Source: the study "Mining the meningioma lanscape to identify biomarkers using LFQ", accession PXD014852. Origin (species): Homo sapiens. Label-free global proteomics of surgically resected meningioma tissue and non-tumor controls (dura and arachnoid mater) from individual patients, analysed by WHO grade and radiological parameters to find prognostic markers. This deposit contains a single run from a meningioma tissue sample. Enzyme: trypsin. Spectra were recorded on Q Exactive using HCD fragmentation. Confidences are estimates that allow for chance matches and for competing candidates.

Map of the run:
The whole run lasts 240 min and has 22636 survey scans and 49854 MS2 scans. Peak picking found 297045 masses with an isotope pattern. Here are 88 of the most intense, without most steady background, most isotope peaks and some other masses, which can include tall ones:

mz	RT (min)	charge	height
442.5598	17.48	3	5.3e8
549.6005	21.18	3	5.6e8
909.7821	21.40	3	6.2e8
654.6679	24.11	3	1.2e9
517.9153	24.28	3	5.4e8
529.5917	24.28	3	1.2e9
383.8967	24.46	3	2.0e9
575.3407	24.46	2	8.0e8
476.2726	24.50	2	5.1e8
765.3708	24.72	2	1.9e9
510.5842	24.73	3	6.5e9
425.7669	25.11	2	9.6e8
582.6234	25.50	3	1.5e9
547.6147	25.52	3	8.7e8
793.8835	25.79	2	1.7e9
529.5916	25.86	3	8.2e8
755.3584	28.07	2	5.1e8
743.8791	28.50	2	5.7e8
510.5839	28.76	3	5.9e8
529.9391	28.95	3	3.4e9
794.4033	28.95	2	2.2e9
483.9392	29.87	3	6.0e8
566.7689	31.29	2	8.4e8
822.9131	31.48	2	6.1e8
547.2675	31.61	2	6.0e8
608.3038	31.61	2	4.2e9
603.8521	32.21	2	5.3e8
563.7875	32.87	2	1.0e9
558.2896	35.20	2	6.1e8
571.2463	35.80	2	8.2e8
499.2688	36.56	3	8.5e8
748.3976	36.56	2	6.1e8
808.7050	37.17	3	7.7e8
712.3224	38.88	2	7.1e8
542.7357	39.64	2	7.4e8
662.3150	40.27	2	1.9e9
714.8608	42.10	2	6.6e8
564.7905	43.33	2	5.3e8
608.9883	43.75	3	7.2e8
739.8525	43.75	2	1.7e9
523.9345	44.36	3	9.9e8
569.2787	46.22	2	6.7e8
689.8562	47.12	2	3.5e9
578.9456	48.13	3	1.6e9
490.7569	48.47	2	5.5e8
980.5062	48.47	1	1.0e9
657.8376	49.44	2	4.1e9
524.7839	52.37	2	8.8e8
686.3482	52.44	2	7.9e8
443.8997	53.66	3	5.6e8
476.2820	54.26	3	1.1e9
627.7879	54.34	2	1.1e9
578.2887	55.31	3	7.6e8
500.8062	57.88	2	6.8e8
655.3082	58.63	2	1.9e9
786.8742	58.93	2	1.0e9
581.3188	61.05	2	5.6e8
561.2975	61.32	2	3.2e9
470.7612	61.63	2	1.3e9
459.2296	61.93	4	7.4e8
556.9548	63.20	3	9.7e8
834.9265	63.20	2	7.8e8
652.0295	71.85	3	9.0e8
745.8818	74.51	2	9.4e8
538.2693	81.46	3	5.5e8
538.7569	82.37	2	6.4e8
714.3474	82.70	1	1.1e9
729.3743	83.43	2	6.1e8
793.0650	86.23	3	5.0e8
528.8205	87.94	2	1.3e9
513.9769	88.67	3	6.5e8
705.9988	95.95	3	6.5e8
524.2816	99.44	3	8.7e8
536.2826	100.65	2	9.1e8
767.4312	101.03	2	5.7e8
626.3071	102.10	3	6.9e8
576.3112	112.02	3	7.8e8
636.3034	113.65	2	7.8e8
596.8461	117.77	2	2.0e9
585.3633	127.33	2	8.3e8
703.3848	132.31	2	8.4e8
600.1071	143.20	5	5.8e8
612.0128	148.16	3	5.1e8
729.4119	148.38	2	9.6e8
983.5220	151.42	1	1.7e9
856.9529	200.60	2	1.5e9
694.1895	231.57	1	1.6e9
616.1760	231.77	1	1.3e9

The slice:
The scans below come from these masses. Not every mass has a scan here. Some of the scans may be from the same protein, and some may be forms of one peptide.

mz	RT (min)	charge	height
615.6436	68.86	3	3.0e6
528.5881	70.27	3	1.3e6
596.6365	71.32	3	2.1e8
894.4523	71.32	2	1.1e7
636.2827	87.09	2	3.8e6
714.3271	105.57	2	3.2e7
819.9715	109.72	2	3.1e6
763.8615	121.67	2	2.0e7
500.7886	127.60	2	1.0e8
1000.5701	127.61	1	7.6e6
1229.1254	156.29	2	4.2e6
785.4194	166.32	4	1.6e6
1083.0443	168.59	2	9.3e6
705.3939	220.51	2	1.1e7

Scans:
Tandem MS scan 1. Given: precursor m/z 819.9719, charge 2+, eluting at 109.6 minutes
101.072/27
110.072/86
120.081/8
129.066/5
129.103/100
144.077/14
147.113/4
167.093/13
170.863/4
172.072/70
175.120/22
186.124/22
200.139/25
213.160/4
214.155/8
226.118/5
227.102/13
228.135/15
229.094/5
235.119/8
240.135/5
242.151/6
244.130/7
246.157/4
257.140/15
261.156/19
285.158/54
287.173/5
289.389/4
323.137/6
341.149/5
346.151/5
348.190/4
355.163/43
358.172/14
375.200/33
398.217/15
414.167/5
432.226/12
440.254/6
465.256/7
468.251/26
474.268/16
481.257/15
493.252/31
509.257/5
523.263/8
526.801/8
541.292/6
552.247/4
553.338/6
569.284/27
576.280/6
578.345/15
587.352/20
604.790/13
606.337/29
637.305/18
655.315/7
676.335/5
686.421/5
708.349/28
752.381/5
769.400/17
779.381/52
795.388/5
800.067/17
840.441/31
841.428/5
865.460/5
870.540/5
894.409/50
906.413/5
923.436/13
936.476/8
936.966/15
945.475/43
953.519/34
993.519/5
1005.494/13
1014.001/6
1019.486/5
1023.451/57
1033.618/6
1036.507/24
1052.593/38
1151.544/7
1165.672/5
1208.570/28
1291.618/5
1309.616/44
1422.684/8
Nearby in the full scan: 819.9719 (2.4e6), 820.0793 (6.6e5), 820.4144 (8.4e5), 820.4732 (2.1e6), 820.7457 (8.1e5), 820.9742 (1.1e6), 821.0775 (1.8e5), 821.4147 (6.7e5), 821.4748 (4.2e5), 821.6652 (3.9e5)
Marked peaks:
147.113 y1
261.156 y2
375.200 y3
474.268 y4
587.352 y5
686.421 y6
870.540 y8
228.135 b2
493.252 b4
606.337 b5
769.400 b6
840.441 b7
953.519 b8
1052.593 b9
526.801 b9^2
1165.672 b10
129.103 y1-H2O
244.130 y2-NH3
358.172 y3-NH3
752.381 b6-NH3
200.139 a2
465.256 a4
578.345 a5
348.190 int LYA
101.072 imm(Q)
110.072 imm(H)
Rank 1: [Carbamidomethyl]-GLQHLYALVLVNNK (tentative); else GLQH[Carbamidomethyl]LYALVLVNNK (speculative)
Localization is not certain.

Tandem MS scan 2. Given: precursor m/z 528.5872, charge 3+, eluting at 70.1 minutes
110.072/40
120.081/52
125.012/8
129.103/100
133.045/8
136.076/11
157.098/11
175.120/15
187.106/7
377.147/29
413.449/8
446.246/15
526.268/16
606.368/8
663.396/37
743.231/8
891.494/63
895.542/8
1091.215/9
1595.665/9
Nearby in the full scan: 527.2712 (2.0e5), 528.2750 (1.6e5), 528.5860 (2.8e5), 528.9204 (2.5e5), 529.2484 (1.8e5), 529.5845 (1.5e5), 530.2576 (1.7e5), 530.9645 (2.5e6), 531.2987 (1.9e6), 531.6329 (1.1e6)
Marked peaks:
175.120 y1
606.368 y5
663.396 y6
891.494 y8
446.246 y8^2
526.268 y9^2
157.098 b2
129.103 a2
377.147 int NDF
120.081 imm(F)
133.045 imm(C(cam))
Rank 1: GVNDFC[Carbamidomethyl]PMGFGVKR (good)

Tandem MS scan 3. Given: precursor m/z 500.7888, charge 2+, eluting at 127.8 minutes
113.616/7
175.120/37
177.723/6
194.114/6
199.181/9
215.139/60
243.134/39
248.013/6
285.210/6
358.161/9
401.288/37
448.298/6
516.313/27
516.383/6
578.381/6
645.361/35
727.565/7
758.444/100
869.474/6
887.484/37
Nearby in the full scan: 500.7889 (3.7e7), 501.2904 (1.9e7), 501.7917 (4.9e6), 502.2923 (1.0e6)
Marked peaks:
175.120 y1
401.288 y3
516.313 y4
645.361 y5
758.444 y6
887.484 y7
243.134 b2
869.474 y7-H2O
215.139 a2
358.161 int LED
Rank 1: IELEDLLR (firm)

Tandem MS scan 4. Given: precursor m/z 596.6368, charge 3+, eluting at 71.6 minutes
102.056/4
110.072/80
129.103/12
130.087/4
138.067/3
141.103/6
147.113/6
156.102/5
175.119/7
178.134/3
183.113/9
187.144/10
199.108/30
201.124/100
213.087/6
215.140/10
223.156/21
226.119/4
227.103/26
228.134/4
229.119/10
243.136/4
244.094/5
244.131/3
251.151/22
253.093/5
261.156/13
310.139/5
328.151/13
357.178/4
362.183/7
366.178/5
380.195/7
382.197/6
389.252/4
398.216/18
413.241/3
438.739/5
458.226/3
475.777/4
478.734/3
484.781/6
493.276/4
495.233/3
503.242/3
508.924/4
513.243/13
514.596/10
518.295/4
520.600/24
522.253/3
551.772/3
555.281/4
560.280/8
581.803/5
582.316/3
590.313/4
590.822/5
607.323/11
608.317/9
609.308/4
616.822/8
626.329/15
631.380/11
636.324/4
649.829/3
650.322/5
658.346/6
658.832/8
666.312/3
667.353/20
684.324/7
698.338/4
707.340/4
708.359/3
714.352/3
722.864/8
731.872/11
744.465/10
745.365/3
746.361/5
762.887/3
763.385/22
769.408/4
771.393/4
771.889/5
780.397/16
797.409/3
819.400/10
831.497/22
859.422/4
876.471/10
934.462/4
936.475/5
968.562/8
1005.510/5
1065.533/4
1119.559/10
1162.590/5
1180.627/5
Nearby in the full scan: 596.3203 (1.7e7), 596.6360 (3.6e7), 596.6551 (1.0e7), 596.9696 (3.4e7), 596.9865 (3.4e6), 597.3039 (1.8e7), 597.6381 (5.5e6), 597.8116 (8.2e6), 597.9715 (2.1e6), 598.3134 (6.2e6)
Marked peaks:
147.113 y1
261.156 y2
398.216 y3
513.243 y4
626.329 y5
763.385 y6
382.197 y6^2
876.471 y7
438.739 y7^2
1005.510 y8
1119.559 y9
560.280 y9^2
616.822 y10^2
667.353 y11^2
731.872 y12^2
780.397 y13^2
520.600 y13^3
229.119 b2
1162.590 b10
129.103 y1-H2O
130.087 y1-NH3
244.131 y2-NH3
495.233 y4-H2O
608.317 y5-H2O
609.308 y5-NH3
746.361 y6-NH3
551.772 y9-NH3^2
658.346 y11-H2O^2
658.832 y11-NH3^2
722.864 y12-H2O^2
771.393 y13-H2O^2
771.889 y13-NH3^2
201.124 a2
187.144 int TL-CO
199.108 int PE-CO
215.140 int TL
227.103 int PE
228.134 int LN
243.136 int EL
244.094 int NE
253.093 int DH
310.139 int PET-H2O
328.151 int PET
357.178 int LNE
366.178 int HLD
458.226 int ETLN
555.281 int PETLN
684.324 int PETLNE
102.056 imm(E)
110.072 imm(H)
Rank 1: DLPETLNELHLDHNK (firm)
Looks chimeric with: HLEINPDHSIIETLR, 3+, precursor 596.32. Ions: y1 175.119, b2 251.151, b3 380.195, y3 389.252, b4 493.276, y4 518.295, b5 607.323, y5 631.380, y6 744.465, b7 819.400, y7 831.497

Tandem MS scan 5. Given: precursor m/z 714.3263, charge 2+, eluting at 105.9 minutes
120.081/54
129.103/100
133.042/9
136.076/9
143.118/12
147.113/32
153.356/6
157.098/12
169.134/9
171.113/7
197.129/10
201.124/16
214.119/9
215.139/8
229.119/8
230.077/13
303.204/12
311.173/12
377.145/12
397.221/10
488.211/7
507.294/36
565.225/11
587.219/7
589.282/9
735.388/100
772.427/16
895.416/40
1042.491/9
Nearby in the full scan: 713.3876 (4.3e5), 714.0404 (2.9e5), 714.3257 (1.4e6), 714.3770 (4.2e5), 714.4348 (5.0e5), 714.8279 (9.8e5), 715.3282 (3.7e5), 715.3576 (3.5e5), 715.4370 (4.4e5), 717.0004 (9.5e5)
Relative to scan 2, this peptide measures about 156.10 Da lighter. Recurring here: that scan's b2. Moved by the same mass: scan 2's y6 to 507.294 (y5 here), y8 to 735.388 (y7 here).
Marked peaks:
147.113 y1
303.204 y3
507.294 y5
735.388 y7
895.416 y8
1042.491 y9
157.098 b2
129.103 a2
214.119 int VN
230.077 int ND
377.145 int NDF
589.282 int PMGFGV
120.081 imm(F)
133.042 imm(C(cam))
Rank 1: GVNDFC[Carbamidomethyl]PMGFGVK (firm)

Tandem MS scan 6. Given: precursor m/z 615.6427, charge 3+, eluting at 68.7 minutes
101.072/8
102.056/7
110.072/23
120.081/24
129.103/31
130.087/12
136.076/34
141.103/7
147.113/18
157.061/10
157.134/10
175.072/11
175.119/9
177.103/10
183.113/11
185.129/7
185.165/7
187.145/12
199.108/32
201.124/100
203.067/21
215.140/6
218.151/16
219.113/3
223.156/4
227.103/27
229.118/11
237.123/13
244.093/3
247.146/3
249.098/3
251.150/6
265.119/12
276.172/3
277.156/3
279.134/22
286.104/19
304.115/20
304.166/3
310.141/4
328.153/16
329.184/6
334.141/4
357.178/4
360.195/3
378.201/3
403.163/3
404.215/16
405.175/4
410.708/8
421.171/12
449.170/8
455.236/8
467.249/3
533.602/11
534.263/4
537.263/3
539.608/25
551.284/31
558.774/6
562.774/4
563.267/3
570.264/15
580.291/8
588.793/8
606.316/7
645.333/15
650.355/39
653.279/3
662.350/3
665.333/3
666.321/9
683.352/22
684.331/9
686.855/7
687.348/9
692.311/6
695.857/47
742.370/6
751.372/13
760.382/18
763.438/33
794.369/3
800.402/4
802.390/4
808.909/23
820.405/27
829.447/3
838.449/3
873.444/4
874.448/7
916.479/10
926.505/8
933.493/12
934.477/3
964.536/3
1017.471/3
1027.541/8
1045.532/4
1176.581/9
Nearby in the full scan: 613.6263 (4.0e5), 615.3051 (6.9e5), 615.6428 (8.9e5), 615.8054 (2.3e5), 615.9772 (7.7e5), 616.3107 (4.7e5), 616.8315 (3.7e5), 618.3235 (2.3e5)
Against scan 4, the neutral mass is about 57.02 Da heavier. Shared peaks include scan 4's b2 and y1. Shifted by that mass, divided by the ion's charge: that scan's y3 to 455.236, y4 to 570.264, y5 to 683.352, y6 to 820.405, y6^2 to 410.708.
Marked peaks:
147.113 y1
455.236 y3
570.264 y4
683.352 y5
820.405 y6
410.708 y6^2
933.493 y7
467.249 y7^2
1176.581 y9
588.793 y9^2
645.333 y10^2
760.382 y12^2
808.909 y13^2
539.608 y13^3
229.118 b2
695.857 b12^2
129.103 y1-H2O
130.087 y1-NH3
665.333 y5-H2O
666.321 y5-NH3
802.390 y6-H2O
686.855 y11-H2O^2
687.348 y11-NH3^2
751.372 y12-H2O^2
800.402 y13-NH3^2
201.124 a2
310.141 int PET-H2O
328.153 int PET
329.184 int TLN
357.178 int LNE
102.056 imm(E)
110.072 imm(H)
Rank 1: DLPETLNELHLDH[Carbamidomethyl]NK (fair)

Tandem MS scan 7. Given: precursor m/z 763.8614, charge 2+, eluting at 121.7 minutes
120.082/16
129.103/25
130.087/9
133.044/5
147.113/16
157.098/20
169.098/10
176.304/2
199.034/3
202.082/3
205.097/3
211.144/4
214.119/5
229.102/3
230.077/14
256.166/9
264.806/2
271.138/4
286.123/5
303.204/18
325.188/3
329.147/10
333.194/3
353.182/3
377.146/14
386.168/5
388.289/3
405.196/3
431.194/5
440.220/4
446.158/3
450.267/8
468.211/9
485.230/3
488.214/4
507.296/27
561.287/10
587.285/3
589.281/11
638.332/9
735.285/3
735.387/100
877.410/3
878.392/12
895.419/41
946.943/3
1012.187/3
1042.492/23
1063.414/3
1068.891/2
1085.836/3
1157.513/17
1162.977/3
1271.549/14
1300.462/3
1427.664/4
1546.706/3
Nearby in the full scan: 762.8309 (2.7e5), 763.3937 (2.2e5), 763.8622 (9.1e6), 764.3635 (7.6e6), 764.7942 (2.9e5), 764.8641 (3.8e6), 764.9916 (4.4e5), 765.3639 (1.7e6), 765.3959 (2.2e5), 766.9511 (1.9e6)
Relative to scan 5, the neutral mass is about 99.07 Da heavier. Shared peaks include that scan's y1, y3, y5, y7, y8 and y9. Moved by the same mass: scan 5's b2 to 256.166 (b3 here).
Marked peaks:
147.113 y1
303.204 y3
450.267 y4
507.296 y5
638.332 y6
735.387 y7
895.419 y8
1042.492 y9
1157.513 y10
1271.549 y11
1427.664 y13
157.098 b2
256.166 b3
485.230 b5
130.087 y1-NH3
878.392 y8-NH3
353.182 b4-NH3
468.211 b5-NH3
129.103 a2
202.082 int ND-CO
205.097 int GF
214.119 int VN
229.102 int PM
230.077 int ND
271.138 int GVN
286.123 int PMG
329.147 int VND
377.146 int NDF
386.168 int GVND
589.281 int PMGFGV
120.082 imm(F)
133.044 imm(C(cam))
Rank 1: VGVNDFC[Carbamidomethyl]PMGFGVK (firm)

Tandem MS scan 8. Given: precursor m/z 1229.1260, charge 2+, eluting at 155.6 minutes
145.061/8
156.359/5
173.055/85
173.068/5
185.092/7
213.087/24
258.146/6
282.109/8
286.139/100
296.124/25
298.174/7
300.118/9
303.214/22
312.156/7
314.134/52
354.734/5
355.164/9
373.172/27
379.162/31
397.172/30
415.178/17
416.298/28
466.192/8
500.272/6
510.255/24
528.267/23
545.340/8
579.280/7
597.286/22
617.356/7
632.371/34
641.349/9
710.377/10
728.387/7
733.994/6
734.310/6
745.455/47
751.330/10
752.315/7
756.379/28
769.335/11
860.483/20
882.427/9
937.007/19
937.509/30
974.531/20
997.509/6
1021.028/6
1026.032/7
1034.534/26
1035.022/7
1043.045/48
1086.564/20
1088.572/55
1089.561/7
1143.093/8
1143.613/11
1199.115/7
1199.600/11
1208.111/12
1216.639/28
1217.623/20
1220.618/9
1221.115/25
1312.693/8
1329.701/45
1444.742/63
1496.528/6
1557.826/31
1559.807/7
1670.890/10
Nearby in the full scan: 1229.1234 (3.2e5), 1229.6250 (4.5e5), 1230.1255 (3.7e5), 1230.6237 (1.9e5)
Marked peaks:
303.214 y2
416.298 y3
545.340 y4
632.371 y5
745.455 y6
860.483 y7
974.531 y8
1088.572 y9
1216.639 y10
1329.701 y11
1444.742 y12
1557.826 y13
1670.890 y14
937.007 y16^2
1043.045 y18^2
1086.564 y19^2
1143.093 y20^2
173.055 b1
286.139 b2
373.172 b3
1199.600 y10-NH3
1312.693 y11-NH3
1034.534 y18-NH3^2
355.164 b3-H2O
769.335 b7-H2O
882.427 b8-H2O
145.061 a1
258.146 a2
1220.618 p-NH3^2
185.092 int SP
213.087 int PD
282.109 int SPD-H2O
296.124 int PDT-H2O
298.174 int ISP
300.118 int SPD
314.134 int PDT
528.267 int PDTTL
641.349 int PDTTLL
937.509 y16^2 iso1
1221.115 p-NH3^2 iso1
Rank 1: [Carbamyl]-EISPDTTLLDLQNNDISELRK (good)

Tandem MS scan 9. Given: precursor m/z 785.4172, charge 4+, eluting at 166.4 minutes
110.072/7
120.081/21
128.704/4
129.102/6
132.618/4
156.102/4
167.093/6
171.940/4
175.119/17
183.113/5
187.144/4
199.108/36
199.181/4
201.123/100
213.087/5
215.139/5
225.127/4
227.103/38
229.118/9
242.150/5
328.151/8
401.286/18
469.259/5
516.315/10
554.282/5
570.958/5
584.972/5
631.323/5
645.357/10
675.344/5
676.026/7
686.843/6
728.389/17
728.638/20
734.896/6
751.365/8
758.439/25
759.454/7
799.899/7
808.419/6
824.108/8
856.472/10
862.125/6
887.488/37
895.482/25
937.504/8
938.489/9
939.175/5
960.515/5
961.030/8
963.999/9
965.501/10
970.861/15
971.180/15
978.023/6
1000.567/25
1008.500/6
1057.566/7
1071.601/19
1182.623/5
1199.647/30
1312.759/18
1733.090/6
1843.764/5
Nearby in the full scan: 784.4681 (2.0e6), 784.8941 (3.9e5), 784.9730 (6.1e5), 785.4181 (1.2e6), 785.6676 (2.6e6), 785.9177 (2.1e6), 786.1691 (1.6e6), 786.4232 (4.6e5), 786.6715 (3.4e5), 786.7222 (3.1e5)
Against scan 4, this peptide measures about 1350.75 Da heavier. Shared peaks include that scan's b2. Shifted by that mass, divided by the ion's charge: that scan's y6^2 to 1057.566 (y17^2 here), y13^3 to 970.861 (y24^3 here).
Marked peaks:
175.119 y1
401.286 y3
516.315 y4
645.357 y5
758.439 y6
887.488 y7
1000.567 y8
1071.601 y9
1199.647 y10
1312.759 y11
960.515 y16^2
1057.566 y17^2
824.108 y20^3
895.482 y22^3
938.489 y23^3
970.861 y24^3
728.389 y24^4
229.118 b2
1182.623 y10-NH3
1008.500 b9-NH3
201.123 a2
187.144 int TL-CO
199.108 int PE-CO
215.139 int TL
227.103 int PE
242.150 int IQ
328.151 int PET
110.072 imm(H)
728.638 y24^4 iso1
Rank 1: DLPETLNELH[Carbamidomethyl]LDHNKIQAIELEDLLR (tentative); else DLPETLNELHLDH[Carbamidomethyl]NKIQAIELEDLLR (speculative)
Localization is not certain.

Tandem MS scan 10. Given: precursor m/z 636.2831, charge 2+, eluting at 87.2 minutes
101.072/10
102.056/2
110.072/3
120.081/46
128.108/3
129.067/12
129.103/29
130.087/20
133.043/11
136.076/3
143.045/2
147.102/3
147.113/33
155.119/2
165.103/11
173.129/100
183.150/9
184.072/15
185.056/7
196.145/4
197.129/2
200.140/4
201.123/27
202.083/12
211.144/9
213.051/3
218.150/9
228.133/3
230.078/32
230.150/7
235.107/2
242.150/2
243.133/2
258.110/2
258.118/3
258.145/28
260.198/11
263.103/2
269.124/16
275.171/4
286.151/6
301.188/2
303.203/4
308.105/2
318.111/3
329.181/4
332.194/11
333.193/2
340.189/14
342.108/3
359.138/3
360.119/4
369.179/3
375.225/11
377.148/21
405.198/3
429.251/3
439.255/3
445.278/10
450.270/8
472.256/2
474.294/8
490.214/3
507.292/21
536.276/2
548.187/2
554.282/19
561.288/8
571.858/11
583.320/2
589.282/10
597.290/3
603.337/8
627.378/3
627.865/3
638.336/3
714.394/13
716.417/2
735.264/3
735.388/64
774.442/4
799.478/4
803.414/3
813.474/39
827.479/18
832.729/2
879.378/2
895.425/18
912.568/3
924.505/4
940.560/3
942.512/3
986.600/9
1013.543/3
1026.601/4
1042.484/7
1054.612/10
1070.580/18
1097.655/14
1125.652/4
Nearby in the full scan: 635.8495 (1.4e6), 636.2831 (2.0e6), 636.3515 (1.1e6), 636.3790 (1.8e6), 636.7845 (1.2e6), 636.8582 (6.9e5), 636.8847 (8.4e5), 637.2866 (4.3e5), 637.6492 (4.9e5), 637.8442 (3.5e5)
Compared with scan 5, this peptide measures about 156.09 Da lighter. Shared peaks include scan 5's y1, y3, y5, y7, y8 and y9.
Marked peaks:
147.113 y1
303.203 y3
450.270 y4
507.292 y5
638.336 y6
735.388 y7
895.425 y8
1042.484 y9
230.078 b2
377.148 b3
129.103 y1-H2O
130.087 y1-NH3
213.051 b2-NH3
359.138 b3-H2O
360.119 b3-NH3
202.083 a2
490.214 int PMGFG
589.282 int PMGFGV
120.081 imm(F)
133.043 imm(C(cam))
Rank 1: NDFC[Carbamidomethyl]PMGFGVK (firm)

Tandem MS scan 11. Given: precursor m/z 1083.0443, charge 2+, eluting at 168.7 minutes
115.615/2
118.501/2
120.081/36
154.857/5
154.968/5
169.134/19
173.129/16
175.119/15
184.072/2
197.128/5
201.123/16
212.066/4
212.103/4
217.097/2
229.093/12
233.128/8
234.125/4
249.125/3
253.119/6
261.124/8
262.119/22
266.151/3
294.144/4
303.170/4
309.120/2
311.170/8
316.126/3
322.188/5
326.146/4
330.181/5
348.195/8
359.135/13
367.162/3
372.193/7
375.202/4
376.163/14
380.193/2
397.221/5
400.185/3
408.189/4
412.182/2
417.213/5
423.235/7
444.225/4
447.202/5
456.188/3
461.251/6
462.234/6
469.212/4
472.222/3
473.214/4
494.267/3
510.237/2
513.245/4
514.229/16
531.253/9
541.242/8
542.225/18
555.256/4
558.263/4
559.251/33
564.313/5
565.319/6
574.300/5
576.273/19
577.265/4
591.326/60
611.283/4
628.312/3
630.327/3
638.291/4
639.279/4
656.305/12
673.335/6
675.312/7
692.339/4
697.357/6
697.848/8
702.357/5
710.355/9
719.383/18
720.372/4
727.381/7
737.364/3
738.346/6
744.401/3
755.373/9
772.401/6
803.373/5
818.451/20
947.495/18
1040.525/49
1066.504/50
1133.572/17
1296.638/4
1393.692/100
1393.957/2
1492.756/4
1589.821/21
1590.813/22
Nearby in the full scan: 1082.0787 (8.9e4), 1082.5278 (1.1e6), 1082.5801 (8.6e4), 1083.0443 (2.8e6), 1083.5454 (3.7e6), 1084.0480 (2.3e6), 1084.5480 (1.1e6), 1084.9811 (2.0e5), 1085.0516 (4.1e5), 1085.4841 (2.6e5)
Marked peaks:
175.119 y1
322.188 y2
423.235 y3
494.267 y4
591.326 y5
719.383 y6
818.451 y7
947.495 y8
1133.572 y9
1296.638 y10
1393.692 y11
697.357 y11^2
1492.756 y12
1589.821 y13
201.123 b2
348.195 b3
462.234 b4
576.273 b5
673.335 b6
772.401 b7
574.300 y5-NH3
702.357 y6-NH3
330.181 b3-H2O
444.225 b4-H2O
558.263 b5-H2O
559.251 b5-NH3
656.305 b6-NH3
755.373 b7-NH3
173.129 a2
744.401 a7
169.134 int PV-CO
197.128 int PV
212.103 int NP
229.093 int NN
233.128 int PY-CO
234.125 int FN-CO
249.125 int TF
261.124 int PY
262.119 int FN
311.170 int NPV
326.146 int NNP
375.202 int LFN
376.163 int FNN
417.213 int PATF
447.202 int PYW
473.214 int FNNP
675.312 int PYWEV
803.373 int PYWEVQ
120.081 imm(F)
1590.813 y13 iso1
Rank 1: SLFNNPVPYWEVQPATFR (firm)

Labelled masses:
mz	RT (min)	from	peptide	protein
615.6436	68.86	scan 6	DLPETLNELHLDH[Carbamidomethyl]NK (uncertain)	BGN, if the peptide is right
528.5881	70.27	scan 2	GVNDFC[Carbamidomethyl]PMGFGVKR	BGN
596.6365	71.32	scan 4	DLPETLNELHLDHNK	BGN
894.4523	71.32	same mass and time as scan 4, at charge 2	DLPETLNELHLDHNK	BGN
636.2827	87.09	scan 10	NDFC[Carbamidomethyl]PMGFGVK	BGN
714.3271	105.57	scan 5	GVNDFC[Carbamidomethyl]PMGFGVK	BGN
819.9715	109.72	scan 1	[Carbamidomethyl]-GLQHLYALVLVNNK (only a guess)	BGN, if the peptide is right
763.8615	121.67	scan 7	VGVNDFC[Carbamidomethyl]PMGFGVK	BGN
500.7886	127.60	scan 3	IELEDLLR	BGN
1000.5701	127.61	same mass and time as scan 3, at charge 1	IELEDLLR	BGN
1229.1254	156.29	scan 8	[Carbamyl]-EISPDTTLLDLQNNDISELRK	BGN
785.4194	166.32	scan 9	DLPETLNELH[Carbamidomethyl]LDHNKIQAIELEDLLR (uncertain)	BGN, if the peptide is right
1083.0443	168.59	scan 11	SLFNNPVPYWEVQPATFR	BGN
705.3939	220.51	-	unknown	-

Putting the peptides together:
- Scans 2, 3, 4, 5, 7, 8, 10 and 11: 8 peptides of Biglycan (BGN, P21810). These scans cover residues 87-107, 226-240, 244-251, 315-329 and 336-353 of its 368 residues. Scans 1, 6 and 9 may belong here too.